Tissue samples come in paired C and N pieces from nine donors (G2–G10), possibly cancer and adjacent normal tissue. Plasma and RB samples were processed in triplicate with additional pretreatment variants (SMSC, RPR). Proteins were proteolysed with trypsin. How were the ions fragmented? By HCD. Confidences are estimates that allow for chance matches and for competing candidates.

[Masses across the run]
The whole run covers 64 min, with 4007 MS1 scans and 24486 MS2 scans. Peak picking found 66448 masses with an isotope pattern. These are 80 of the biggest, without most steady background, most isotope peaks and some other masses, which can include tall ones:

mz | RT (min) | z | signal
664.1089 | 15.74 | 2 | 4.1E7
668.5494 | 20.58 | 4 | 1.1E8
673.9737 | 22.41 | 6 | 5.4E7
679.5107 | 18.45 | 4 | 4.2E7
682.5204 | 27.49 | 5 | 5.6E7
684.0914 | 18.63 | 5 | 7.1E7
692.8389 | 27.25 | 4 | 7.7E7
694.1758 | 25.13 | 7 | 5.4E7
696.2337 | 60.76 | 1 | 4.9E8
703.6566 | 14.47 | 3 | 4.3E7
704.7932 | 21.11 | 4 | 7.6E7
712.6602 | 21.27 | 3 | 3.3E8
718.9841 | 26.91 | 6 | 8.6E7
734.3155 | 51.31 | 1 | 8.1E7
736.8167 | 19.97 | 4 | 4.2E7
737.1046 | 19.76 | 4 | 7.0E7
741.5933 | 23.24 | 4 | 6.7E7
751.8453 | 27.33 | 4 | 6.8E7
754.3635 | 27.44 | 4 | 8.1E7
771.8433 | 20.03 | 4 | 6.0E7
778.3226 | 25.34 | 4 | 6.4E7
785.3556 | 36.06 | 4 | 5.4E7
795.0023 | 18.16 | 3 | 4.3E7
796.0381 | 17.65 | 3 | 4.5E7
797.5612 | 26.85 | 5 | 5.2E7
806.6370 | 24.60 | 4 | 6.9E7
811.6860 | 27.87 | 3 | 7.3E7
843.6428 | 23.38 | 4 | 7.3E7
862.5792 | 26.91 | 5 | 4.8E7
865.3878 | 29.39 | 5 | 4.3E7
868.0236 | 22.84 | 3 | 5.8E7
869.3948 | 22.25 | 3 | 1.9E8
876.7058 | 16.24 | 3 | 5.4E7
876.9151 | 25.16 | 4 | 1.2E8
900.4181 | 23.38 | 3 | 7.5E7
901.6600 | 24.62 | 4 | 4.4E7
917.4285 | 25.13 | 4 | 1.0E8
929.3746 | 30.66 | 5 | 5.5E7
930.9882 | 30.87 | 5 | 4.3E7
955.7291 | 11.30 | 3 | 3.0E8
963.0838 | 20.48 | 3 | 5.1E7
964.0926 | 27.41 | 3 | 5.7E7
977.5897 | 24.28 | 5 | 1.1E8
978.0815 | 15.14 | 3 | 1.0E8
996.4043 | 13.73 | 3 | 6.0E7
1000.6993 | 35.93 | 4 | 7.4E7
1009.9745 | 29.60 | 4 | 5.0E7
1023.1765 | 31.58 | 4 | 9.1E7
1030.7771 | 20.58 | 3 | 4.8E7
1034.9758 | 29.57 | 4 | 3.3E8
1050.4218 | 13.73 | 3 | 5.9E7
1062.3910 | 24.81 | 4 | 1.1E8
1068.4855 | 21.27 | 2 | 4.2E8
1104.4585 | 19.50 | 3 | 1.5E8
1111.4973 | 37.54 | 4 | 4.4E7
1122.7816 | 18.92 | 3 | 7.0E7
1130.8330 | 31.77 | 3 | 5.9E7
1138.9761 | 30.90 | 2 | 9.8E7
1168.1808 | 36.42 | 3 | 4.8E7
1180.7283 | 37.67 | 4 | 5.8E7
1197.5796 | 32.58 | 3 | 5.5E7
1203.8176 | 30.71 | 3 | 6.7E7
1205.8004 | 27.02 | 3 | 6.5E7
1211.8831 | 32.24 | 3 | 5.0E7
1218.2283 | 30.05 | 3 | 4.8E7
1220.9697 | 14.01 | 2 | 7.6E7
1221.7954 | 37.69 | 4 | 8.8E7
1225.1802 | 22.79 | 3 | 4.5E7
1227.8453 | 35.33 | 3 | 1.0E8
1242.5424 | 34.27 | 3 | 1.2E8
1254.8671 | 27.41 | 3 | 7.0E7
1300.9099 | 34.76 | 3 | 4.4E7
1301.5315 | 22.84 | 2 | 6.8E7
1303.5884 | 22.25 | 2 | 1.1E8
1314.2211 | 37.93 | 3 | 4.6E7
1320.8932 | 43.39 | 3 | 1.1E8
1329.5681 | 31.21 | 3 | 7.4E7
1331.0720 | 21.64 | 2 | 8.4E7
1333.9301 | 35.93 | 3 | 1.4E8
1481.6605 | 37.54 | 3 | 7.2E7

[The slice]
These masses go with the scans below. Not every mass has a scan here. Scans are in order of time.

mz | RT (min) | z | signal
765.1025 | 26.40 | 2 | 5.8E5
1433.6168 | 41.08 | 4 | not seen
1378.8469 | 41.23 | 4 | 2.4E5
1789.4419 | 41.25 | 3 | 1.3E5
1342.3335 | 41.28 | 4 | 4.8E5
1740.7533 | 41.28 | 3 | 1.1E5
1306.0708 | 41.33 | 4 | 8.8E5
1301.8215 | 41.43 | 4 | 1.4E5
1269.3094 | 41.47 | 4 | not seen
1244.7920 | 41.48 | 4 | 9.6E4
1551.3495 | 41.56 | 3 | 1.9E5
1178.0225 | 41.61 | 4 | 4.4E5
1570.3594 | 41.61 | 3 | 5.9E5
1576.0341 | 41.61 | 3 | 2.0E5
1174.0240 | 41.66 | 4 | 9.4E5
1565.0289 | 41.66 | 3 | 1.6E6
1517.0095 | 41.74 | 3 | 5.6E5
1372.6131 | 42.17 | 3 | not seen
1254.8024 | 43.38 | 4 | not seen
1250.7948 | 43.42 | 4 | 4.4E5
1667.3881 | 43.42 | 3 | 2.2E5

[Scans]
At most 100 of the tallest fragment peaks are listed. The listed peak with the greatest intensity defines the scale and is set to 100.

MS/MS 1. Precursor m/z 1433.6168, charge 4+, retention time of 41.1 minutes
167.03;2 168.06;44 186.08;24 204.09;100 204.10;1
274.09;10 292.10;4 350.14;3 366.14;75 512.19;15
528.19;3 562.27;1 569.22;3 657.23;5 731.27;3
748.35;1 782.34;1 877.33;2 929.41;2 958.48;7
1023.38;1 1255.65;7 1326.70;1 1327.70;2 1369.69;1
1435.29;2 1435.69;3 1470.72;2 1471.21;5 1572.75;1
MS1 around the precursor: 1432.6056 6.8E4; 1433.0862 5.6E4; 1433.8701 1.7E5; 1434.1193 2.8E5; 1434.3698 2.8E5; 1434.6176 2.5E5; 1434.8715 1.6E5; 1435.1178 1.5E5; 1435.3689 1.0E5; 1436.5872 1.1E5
Peptide call: unknown

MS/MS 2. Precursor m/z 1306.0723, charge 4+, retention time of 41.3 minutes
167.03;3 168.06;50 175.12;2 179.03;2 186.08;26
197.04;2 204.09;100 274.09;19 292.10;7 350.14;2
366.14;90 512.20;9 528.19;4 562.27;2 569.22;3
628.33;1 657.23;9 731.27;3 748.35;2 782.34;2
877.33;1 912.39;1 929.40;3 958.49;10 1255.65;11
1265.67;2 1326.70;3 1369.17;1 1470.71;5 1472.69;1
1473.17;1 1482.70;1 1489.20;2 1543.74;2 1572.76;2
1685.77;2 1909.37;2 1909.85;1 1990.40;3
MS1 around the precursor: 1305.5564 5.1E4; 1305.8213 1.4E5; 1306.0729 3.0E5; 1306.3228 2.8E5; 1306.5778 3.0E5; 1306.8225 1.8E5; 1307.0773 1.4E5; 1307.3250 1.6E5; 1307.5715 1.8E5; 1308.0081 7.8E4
Peptide call: NPNNDQVFPNGTLAPSIPIWGGSWR carrying about 2483 Da of N-glycan of unsettled composition, taking the precursor as the M+1 isotope peak [0.90]
Fragment assignments:
| m/z | ion |
|---|---|
| 175.12 | y1 |
| 562.27 | y5 |
| 748.35 | y6 |
| 958.49 | y8 |
| 1255.65 | y11 |
| 628.33 | y11(2+) |
| 1326.70 | y12 |
| 782.34 | b7 |
| 929.40 | b8 |
| 1482.70 | b14 |
| 912.39 | b8-17 |
| 168.06 | oxonium HexNAc-2H2O |
| 186.08 | oxonium HexNAc-H2O |
| 204.09 | oxonium HexNAc |
| 366.14 | oxonium HexHexNAc |
| 512.20 | oxonium HexHexNAcFuc |
| 528.19 | oxonium Hex2HexNAc |
| 1369.17 | Y0(2+) |
| 1470.71 | Y1(2+) |
| 1543.74 | Y1+Fuc(2+) |

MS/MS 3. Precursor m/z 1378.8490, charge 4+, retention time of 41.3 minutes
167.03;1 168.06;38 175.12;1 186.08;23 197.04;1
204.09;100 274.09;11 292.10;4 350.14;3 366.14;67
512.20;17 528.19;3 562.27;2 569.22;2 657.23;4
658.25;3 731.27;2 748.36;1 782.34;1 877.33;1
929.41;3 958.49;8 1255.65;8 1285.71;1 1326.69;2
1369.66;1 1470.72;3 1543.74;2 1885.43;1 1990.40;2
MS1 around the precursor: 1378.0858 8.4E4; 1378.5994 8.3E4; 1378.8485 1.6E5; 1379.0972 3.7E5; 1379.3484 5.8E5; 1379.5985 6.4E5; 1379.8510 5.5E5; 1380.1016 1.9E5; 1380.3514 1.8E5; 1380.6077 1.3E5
Peptide call: NPNNDQVFPNGTLAPSIPIWGGSWR carrying about 2774 Da of N-glycan of unsettled composition, taking the precursor as the M+1 isotope peak [0.90]
Fragment assignments:
| m/z | ion |
|---|---|
| 175.12 | y1 |
| 562.27 | y5 |
| 748.36 | y6 |
| 958.49 | y8 |
| 1255.65 | y11 |
| 1326.69 | y12 |
| 782.34 | b7 |
| 929.41 | b8 |
| 168.06 | oxonium HexNAc-2H2O |
| 186.08 | oxonium HexNAc-H2O |
| 204.09 | oxonium HexNAc |
| 274.09 | oxonium NeuAc-H2O |
| 292.10 | oxonium NeuAc |
| 366.14 | oxonium HexHexNAc |
| 512.20 | oxonium HexHexNAcFuc |
| 528.19 | oxonium Hex2HexNAc |
| 657.23 | oxonium HexHexNAcNeuAc |
| 1470.72 | Y1(2+) |
| 1543.74 | Y1+Fuc(2+) |

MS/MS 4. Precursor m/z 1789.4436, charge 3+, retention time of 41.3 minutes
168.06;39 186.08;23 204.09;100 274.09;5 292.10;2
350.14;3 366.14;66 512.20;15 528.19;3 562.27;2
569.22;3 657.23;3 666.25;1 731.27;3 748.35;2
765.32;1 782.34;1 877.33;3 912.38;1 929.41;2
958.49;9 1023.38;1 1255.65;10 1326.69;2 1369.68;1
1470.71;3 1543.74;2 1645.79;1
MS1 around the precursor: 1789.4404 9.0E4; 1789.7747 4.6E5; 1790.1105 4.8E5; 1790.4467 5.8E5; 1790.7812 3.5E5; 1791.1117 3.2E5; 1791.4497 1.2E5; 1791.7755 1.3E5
Peptide call: NPNNDQVFPN(HexNAc6Hex6Fuc1NeuAc1)GTLAPSIPIWGGSWR with an M+1 precursor [0.90]
Fragment assignments:
| m/z | ion |
|---|---|
| 562.27 | y5 |
| 748.35 | y6 |
| 958.49 | y8 |
| 1255.65 | y11 |
| 1326.69 | y12 |
| 782.34 | b7 |
| 929.41 | b8 |
| 666.25 | b6-17 |
| 765.32 | b7-17 |
| 912.38 | b8-17 |
| 168.06 | oxonium HexNAc-2H2O |
| 186.08 | oxonium HexNAc-H2O |
| 204.09 | oxonium HexNAc |
| 274.09 | oxonium NeuAc-H2O |
| 292.10 | oxonium NeuAc |
| 366.14 | oxonium HexHexNAc |
| 512.20 | oxonium HexHexNAcFuc |
| 528.19 | oxonium Hex2HexNAc |
| 657.23 | oxonium HexHexNAcNeuAc |
| 1470.71 | Y1(2+) |
| 1543.74 | Y1+Fuc(2+) |

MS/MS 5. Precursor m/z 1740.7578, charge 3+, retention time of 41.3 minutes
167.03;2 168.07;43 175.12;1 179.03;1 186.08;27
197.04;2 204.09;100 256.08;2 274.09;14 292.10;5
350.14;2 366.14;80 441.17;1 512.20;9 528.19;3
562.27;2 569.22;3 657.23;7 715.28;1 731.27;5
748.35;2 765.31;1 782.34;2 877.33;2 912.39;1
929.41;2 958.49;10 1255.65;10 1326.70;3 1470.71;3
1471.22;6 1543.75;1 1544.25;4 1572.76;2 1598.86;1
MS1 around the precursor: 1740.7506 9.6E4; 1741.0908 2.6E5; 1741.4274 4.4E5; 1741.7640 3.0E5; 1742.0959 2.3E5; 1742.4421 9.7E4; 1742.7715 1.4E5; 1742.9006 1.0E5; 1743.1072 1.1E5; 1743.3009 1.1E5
Peptide call: NPNNDQVFPNGTLAPSIPIWGGSWR with an N-glycan of about 2483 Da, composition not settled [0.90]
Fragment assignments:
| m/z | ion |
|---|---|
| 175.12 | y1 |
| 562.27 | y5 |
| 748.35 | y6 |
| 958.49 | y8 |
| 1255.65 | y11 |
| 1326.70 | y12 |
| 782.34 | b7 |
| 929.41 | b8 |
| 765.31 | b7-17 |
| 912.39 | b8-17 |
| 168.07 | oxonium HexNAc-2H2O |
| 186.08 | oxonium HexNAc-H2O |
| 204.09 | oxonium HexNAc |
| 366.14 | oxonium HexHexNAc |
| 512.20 | oxonium HexHexNAcFuc |
| 528.19 | oxonium Hex2HexNAc |
| 1470.71 | Y1(2+) |
| 1543.75 | Y1+Fuc(2+) |
| 441.17 | int. PNND |
| 1471.22 | Y1(2+) M+1 |
| 1544.25 | Y1+Fuc(2+) M+1 |

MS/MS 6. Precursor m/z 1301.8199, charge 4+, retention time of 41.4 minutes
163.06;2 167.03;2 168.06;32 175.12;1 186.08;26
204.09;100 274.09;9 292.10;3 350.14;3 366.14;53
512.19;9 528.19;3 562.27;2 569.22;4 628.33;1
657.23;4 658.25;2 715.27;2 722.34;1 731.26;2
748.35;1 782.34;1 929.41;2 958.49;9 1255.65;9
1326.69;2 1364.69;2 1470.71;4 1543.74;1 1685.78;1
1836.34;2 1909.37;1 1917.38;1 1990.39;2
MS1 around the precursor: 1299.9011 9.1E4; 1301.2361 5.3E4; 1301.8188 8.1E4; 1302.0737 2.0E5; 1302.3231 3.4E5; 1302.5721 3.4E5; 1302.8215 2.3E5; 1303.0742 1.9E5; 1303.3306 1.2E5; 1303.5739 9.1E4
Peptide call: NPNNDQVFPN(HexNAc6Hex5Fuc1NeuAc1)GTLAPSIPIWGGSWR with an M+1 precursor [0.90]
Fragment assignments:
| m/z | ion |
|---|---|
| 175.12 | y1 |
| 562.27 | y5 |
| 748.35 | y6 |
| 958.49 | y8 |
| 1255.65 | y11 |
| 628.33 | y11(2+) |
| 1326.69 | y12 |
| 782.34 | b7 |
| 929.41 | b8 |
| 168.06 | oxonium HexNAc-2H2O |
| 186.08 | oxonium HexNAc-H2O |
| 204.09 | oxonium HexNAc |
| 274.09 | oxonium NeuAc-H2O |
| 292.10 | oxonium NeuAc |
| 366.14 | oxonium HexHexNAc |
| 512.19 | oxonium HexHexNAcFuc |
| 528.19 | oxonium Hex2HexNAc |
| 657.23 | oxonium HexHexNAcNeuAc |
| 1470.71 | Y1(2+) |
| 1543.74 | Y1+Fuc(2+) |

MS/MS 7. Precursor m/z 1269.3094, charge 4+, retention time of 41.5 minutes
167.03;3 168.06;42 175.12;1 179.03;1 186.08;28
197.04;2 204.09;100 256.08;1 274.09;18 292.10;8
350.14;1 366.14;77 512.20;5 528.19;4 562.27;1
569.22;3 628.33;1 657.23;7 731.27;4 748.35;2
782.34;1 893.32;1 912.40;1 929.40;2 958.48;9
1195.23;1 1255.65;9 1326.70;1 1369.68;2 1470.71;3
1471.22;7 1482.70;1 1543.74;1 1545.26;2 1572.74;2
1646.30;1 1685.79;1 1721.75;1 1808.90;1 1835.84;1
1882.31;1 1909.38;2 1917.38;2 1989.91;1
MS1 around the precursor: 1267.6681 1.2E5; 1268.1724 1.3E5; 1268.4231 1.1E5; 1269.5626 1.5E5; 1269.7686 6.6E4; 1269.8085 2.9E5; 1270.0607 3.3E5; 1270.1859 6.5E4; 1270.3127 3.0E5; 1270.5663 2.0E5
Peptide call: NPNNDQVFPNGTLAPSIPIWGGSWR with an N-glycan of about 2337 Da, composition not settled [0.90]
Fragment assignments:
| m/z | ion |
|---|---|
| 175.12 | y1 |
| 562.27 | y5 |
| 748.35 | y6 |
| 958.48 | y8 |
| 1255.65 | y11 |
| 628.33 | y11(2+) |
| 1326.70 | y12 |
| 782.34 | b7 |
| 929.40 | b8 |
| 1482.70 | b14 |
| 168.06 | oxonium HexNAc-2H2O |
| 186.08 | oxonium HexNAc-H2O |
| 204.09 | oxonium HexNAc |
| 366.14 | oxonium HexHexNAc |
| 512.20 | oxonium HexHexNAcFuc |
| 528.19 | oxonium Hex2HexNAc |
| 1470.71 | Y1(2+) |
| 1543.74 | Y1+Fuc(2+) |
| 1471.22 | Y1(2+) M+1 |

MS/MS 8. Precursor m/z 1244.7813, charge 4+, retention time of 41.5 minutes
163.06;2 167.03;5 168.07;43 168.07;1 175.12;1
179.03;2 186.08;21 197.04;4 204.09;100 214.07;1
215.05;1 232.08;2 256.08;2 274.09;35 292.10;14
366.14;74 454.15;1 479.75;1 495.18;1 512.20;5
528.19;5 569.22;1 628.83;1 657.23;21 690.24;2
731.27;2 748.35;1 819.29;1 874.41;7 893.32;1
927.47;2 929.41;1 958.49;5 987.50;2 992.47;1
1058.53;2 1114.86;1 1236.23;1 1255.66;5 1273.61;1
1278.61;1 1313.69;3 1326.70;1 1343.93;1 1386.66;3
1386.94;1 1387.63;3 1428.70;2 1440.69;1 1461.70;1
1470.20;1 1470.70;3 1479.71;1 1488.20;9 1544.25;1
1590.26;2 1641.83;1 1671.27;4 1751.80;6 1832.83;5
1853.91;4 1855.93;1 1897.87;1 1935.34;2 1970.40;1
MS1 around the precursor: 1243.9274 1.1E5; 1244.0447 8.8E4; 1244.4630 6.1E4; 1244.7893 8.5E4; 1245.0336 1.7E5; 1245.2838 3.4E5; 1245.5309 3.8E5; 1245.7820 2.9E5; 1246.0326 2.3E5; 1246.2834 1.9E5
Peptide call: unidentified

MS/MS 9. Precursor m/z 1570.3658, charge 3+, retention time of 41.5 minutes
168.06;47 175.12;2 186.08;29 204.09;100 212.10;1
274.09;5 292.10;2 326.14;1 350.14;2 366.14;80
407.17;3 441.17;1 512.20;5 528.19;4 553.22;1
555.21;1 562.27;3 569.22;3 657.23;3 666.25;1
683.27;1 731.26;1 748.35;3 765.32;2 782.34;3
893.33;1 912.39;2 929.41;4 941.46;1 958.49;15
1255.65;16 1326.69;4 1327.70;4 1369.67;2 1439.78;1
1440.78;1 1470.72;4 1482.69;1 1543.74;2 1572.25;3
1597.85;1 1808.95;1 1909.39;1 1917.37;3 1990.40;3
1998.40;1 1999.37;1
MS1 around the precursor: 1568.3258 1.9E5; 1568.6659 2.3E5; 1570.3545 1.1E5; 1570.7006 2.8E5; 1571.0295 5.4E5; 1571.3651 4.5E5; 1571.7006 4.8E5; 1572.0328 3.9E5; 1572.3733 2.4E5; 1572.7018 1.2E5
Peptide call: NPNNDQVFPNGTLAPSIPIWGGSWR, glycosylated (about 1972 Da of glycan, composition uncertain) [0.90]
Fragment assignments:
| m/z | ion |
|---|---|
| 175.12 | y1 |
| 562.27 | y5 |
| 748.35 | y6 |
| 958.49 | y8 |
| 1255.65 | y11 |
| 1326.69 | y12 |
| 1439.78 | y13 |
| 1597.85 | y15 |
| 1808.95 | y17 |
| 212.10 | b2 |
| 326.14 | b3 |
| 555.21 | b5 |
| 683.27 | b6 |
| 782.34 | b7 |
| 929.41 | b8 |
| 1482.69 | b14 |
| 941.46 | y8-17 |
| 666.25 | b6-17 |
| 765.32 | b7-17 |
| 912.39 | b8-17 |
| 168.06 | oxonium HexNAc-2H2O |
| 186.08 | oxonium HexNAc-H2O |
| 204.09 | oxonium HexNAc |
| 366.14 | oxonium HexHexNAc |
| 512.20 | oxonium HexHexNAcFuc |
| 528.19 | oxonium Hex2HexNAc |
| 1470.72 | Y1(2+) |
| 1543.74 | Y1+Fuc(2+) |
| 1572.25 | Y2(2+) |
| 441.17 | int. PNND |
| 1327.70 | y12 M+1 |
| 1440.78 | y13 M+1 |

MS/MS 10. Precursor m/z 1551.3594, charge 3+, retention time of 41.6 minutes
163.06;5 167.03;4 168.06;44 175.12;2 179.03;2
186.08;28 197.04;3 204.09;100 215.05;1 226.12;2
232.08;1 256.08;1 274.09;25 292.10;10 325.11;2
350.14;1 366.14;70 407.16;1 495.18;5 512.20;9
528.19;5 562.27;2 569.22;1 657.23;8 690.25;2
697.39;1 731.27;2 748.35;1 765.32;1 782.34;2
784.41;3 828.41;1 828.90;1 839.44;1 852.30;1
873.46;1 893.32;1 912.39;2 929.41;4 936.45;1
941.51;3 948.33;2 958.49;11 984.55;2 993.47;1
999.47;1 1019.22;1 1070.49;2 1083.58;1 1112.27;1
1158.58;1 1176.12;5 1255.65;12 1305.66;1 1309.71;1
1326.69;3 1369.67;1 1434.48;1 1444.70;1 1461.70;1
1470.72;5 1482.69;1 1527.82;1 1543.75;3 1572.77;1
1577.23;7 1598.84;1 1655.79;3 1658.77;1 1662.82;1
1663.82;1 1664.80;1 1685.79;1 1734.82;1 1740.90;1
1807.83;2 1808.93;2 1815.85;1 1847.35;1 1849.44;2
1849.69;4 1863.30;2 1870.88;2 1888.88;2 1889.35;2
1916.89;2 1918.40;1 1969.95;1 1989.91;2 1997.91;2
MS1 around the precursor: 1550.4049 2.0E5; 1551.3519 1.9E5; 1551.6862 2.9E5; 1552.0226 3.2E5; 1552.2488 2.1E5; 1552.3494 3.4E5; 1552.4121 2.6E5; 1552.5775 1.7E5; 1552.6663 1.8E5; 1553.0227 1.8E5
Peptide call: NPNNDQVFPNGTLAPSIPIWGGSWR carrying about 1915 Da of N-glycan of unsettled composition [0.90]
Fragment assignments:
| m/z | ion |
|---|---|
| 175.12 | y1 |
| 562.27 | y5 |
| 748.35 | y6 |
| 958.49 | y8 |
| 1255.65 | y11 |
| 1326.69 | y12 |
| 1808.93 | y17 |
| 782.34 | b7 |
| 929.41 | b8 |
| 1482.69 | b14 |
| 765.32 | b7-17 |
| 912.39 | b8-17 |
| 168.06 | oxonium HexNAc-2H2O |
| 186.08 | oxonium HexNAc-H2O |
| 204.09 | oxonium HexNAc |
| 366.14 | oxonium HexHexNAc |
| 512.20 | oxonium HexHexNAcFuc |
| 528.19 | oxonium Hex2HexNAc |
| 1470.72 | Y1(2+) |
| 1543.75 | Y1+Fuc(2+) |

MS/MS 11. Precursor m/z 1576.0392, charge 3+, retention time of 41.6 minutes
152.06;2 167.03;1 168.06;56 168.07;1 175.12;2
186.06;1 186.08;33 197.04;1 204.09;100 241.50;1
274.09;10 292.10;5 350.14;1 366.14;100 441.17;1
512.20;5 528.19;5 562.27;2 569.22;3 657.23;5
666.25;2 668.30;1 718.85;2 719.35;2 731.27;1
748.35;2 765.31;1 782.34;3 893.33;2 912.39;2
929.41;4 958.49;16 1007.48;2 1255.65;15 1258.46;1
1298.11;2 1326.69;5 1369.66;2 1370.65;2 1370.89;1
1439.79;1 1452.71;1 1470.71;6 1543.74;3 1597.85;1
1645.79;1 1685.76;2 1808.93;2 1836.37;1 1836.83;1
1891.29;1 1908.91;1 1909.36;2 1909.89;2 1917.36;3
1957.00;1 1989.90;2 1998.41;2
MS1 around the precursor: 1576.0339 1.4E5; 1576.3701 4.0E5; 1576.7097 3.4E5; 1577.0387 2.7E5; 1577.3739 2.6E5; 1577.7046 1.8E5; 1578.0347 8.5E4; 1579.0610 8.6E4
Peptide call: unknown

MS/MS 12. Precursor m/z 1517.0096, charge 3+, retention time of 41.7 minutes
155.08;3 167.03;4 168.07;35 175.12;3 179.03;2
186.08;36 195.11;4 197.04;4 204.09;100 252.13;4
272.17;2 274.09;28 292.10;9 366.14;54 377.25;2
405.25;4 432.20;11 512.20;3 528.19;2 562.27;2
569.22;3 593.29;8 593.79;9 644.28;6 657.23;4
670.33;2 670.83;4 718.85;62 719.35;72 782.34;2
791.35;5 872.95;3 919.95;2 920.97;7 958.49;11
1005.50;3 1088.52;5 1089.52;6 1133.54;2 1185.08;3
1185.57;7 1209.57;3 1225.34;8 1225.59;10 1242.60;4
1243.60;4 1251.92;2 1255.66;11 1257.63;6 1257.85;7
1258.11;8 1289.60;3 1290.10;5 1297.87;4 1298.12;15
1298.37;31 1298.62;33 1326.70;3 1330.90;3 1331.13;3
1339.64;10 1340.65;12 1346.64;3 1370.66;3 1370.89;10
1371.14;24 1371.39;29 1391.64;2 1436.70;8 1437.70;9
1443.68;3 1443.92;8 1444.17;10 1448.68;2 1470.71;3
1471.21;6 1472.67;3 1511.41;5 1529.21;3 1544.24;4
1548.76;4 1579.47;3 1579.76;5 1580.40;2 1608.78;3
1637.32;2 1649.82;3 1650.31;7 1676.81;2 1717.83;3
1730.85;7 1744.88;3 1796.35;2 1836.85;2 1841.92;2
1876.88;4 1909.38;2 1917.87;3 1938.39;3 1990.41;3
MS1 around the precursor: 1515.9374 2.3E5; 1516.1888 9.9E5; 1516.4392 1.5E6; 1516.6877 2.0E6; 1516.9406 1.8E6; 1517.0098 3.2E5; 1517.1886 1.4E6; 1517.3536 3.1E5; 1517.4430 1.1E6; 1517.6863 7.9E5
Peptide call: none found

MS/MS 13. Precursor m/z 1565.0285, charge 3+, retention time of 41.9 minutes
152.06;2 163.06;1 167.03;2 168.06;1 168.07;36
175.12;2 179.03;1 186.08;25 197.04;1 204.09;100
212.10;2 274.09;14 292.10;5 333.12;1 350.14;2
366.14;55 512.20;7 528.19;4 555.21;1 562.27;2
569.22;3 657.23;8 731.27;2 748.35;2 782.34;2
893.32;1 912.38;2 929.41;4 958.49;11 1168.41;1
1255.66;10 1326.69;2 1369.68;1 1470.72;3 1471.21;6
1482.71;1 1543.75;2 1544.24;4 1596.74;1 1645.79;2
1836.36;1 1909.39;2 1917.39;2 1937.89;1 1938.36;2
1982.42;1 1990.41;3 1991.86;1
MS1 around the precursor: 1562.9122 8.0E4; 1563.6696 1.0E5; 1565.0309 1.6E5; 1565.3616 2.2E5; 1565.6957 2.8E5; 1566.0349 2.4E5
Peptide call: NPNNDQVFPNGTLAPSIPIWGGSWR, glycosylated (about 1956 Da of glycan, composition uncertain) [0.90]
Fragment assignments:
| m/z | ion |
|---|---|
| 175.12 | y1 |
| 562.27 | y5 |
| 748.35 | y6 |
| 958.49 | y8 |
| 1255.66 | y11 |
| 1326.69 | y12 |
| 212.10 | b2 |
| 555.21 | b5 |
| 782.34 | b7 |
| 929.41 | b8 |
| 1482.71 | b14 |
| 912.38 | b8-17 |
| 168.07 | oxonium HexNAc-2H2O |
| 186.08 | oxonium HexNAc-H2O |
| 204.09 | oxonium HexNAc |
| 366.14 | oxonium HexHexNAc |
| 512.20 | oxonium HexHexNAcFuc |
| 528.19 | oxonium Hex2HexNAc |
| 1470.72 | Y1(2+) |
| 1543.75 | Y1+Fuc(2+) |
| 1471.21 | Y1(2+) M+1 |
| 1544.24 | Y1+Fuc(2+) M+1 |

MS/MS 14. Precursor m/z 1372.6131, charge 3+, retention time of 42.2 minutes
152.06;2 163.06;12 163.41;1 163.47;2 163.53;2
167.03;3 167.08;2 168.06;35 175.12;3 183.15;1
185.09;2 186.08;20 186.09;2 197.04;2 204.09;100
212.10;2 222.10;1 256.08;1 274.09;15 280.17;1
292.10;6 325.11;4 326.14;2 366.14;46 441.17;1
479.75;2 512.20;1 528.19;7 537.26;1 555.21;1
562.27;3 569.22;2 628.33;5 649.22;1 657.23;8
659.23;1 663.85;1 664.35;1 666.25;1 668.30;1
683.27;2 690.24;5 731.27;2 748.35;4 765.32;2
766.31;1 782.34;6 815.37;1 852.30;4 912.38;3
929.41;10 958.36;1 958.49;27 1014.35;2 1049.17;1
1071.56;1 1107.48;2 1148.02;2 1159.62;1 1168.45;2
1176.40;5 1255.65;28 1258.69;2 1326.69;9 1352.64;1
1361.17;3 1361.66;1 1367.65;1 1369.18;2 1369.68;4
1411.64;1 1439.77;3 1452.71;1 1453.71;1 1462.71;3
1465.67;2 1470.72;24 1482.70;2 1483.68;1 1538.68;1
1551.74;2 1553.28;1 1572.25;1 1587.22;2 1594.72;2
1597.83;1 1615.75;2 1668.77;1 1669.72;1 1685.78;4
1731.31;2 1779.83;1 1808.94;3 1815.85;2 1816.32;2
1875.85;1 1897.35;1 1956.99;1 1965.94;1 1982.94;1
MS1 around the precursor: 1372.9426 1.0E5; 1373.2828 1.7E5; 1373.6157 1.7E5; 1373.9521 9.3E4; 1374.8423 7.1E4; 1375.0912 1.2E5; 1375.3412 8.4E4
Peptide call: NPNNDQVFPNGTLAPSIPIWGGSWR plus an N-glycan near 1378 Da; its composition is open [0.90]
Fragment assignments:
| m/z | ion |
|---|---|
| 175.12 | y1 |
| 562.27 | y5 |
| 748.35 | y6 |
| 958.49 | y8 |
| 479.75 | y8(2+) |
| 1071.56 | y9 |
| 1255.65 | y11 |
| 628.33 | y11(2+) |
| 1326.69 | y12 |
| 663.85 | y12(2+) |
| 1439.77 | y13 |
| 1597.83 | y15 |
| 1808.94 | y17 |
| 212.10 | b2 |
| 326.14 | b3 |
| 555.21 | b5 |
| 683.27 | b6 |
| 782.34 | b7 |
| 929.41 | b8 |
| 1482.70 | b14 |
| 666.25 | b6-17 |
| 765.32 | b7-17 |
| 912.38 | b8-17 |
| 1465.67 | b14-17 |
| 168.06 | oxonium HexNAc-2H2O |
| 186.08 | oxonium HexNAc-H2O |
| 204.09 | oxonium HexNAc |
| 366.14 | oxonium HexHexNAc |
| 528.19 | oxonium Hex2HexNAc |
| 1369.18 | Y0(2+) |
| 1470.72 | Y1(2+) |
| 1572.25 | Y2(2+) |
| 167.08 | int. PS-18 |
| 185.09 | int. PS |
| 441.17 | int. PNND |
| 668.30 | int. PNNDQV |
| 664.35 | y12(2+) M+1 |
| 1369.68 | Y0(2+) M+1 |

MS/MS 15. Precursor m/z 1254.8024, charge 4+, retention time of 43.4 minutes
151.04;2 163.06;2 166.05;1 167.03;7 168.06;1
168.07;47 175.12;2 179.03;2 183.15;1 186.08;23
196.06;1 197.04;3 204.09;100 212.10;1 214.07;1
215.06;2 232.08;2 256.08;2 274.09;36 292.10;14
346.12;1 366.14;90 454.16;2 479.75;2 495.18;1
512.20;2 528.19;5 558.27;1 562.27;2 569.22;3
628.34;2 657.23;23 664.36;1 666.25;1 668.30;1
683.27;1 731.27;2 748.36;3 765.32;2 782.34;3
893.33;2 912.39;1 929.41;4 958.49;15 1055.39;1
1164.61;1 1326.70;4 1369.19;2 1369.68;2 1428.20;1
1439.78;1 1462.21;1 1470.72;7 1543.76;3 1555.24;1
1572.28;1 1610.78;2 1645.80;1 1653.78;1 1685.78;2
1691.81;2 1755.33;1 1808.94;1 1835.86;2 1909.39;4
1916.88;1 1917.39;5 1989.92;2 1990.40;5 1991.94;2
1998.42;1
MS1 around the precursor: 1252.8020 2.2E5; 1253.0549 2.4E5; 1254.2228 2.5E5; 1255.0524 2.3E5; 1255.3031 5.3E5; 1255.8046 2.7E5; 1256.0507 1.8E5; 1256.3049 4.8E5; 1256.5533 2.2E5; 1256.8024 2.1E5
Peptide call: no confident match

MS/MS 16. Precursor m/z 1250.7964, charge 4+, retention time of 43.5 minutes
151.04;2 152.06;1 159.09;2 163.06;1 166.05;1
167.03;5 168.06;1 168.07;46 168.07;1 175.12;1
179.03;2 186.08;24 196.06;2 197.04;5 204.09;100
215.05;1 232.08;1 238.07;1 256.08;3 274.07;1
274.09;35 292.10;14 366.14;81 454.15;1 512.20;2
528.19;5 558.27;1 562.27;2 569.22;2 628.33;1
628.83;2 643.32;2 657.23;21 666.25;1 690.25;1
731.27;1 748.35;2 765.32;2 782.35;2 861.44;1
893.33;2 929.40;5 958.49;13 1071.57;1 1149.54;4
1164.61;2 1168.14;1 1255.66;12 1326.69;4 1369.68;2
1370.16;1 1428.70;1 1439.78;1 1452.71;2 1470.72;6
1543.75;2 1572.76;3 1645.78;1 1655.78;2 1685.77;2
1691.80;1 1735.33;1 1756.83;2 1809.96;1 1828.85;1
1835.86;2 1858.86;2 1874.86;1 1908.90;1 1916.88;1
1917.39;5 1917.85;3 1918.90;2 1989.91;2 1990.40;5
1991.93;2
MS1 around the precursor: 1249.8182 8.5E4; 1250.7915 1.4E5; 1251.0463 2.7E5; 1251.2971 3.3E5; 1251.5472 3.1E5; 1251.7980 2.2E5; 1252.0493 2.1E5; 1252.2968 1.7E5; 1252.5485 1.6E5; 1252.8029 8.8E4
Peptide call: NPNNDQVFPN(HexNAc5Hex5Fuc1NeuAc1)GTLAPSIPIWGGSWR [0.90]
Fragment assignments:
| m/z | ion |
|---|---|
| 175.12 | y1 |
| 562.27 | y5 |
| 748.35 | y6 |
| 861.44 | y7 |
| 958.49 | y8 |
| 1071.57 | y9 |
| 1255.66 | y11 |
| 628.33 | y11(2+) |
| 1326.69 | y12 |
| 1439.78 | y13 |
| 782.35 | b7 |
| 929.40 | b8 |
| 666.25 | b6-17 |
| 765.32 | b7-17 |
| 168.07 | oxonium HexNAc-2H2O |
| 186.08 | oxonium HexNAc-H2O |
| 204.09 | oxonium HexNAc |
| 274.09 | oxonium NeuAc-H2O |
| 292.10 | oxonium NeuAc |
| 366.14 | oxonium HexHexNAc |
| 512.20 | oxonium HexHexNAcFuc |
| 528.19 | oxonium Hex2HexNAc |
| 657.23 | oxonium HexHexNAcNeuAc |
| 1470.72 | Y1(2+) |
| 1543.75 | Y1+Fuc(2+) |
| 159.09 | W immonium |

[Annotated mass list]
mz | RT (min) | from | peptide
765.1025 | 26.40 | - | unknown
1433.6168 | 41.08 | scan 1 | unknown
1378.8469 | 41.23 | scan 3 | NPNNDQVFPNGTLAPSIPIWGGSWR plus an N-glycan near 2774 Da; its composition is open, taking the precursor as the M+1 isotope peak
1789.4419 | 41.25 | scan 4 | NPNNDQVFPN(HexNAc6Hex6Fuc1NeuAc1)GTLAPSIPIWGGSWR with an M+1 precursor
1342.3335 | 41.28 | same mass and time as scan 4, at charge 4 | NPNNDQVFPN(HexNAc6Hex6Fuc1NeuAc1)GTLAPSIPIWGGSWR with an M+1 precursor
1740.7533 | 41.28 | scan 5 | NPNNDQVFPNGTLAPSIPIWGGSWR carrying about 2483 Da of N-glycan of unsettled composition
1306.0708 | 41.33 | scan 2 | NPNNDQVFPNGTLAPSIPIWGGSWR plus an N-glycan near 2483 Da; its composition is open, taking the precursor as the M+1 isotope peak
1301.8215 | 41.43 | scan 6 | NPNNDQVFPN(HexNAc6Hex5Fuc1NeuAc1)GTLAPSIPIWGGSWR with an M+1 precursor
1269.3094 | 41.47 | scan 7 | NPNNDQVFPNGTLAPSIPIWGGSWR with an N-glycan of about 2337 Da, composition not settled
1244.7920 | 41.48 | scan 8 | unknown
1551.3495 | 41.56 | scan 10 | NPNNDQVFPNGTLAPSIPIWGGSWR with an N-glycan of about 1915 Da, composition not settled
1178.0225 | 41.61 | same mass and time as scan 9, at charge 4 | NPNNDQVFPNGTLAPSIPIWGGSWR, glycosylated (about 1972 Da of glycan, composition uncertain)
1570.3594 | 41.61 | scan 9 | NPNNDQVFPNGTLAPSIPIWGGSWR carrying about 1972 Da of N-glycan of unsettled composition
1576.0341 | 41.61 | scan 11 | unknown
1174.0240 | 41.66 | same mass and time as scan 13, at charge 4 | NPNNDQVFPNGTLAPSIPIWGGSWR, glycosylated (about 1956 Da of glycan, composition uncertain)
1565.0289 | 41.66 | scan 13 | NPNNDQVFPNGTLAPSIPIWGGSWR plus an N-glycan near 1956 Da; its composition is open
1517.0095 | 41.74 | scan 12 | unknown
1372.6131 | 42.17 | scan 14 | NPNNDQVFPNGTLAPSIPIWGGSWR plus an N-glycan near 1378 Da; its composition is open
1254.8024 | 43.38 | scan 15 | unknown
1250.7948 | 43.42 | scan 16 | NPNNDQVFPN(HexNAc5Hex5Fuc1NeuAc1)GTLAPSIPIWGGSWR
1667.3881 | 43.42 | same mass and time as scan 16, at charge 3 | NPNNDQVFPN(HexNAc5Hex5Fuc1NeuAc1)GTLAPSIPIWGGSWR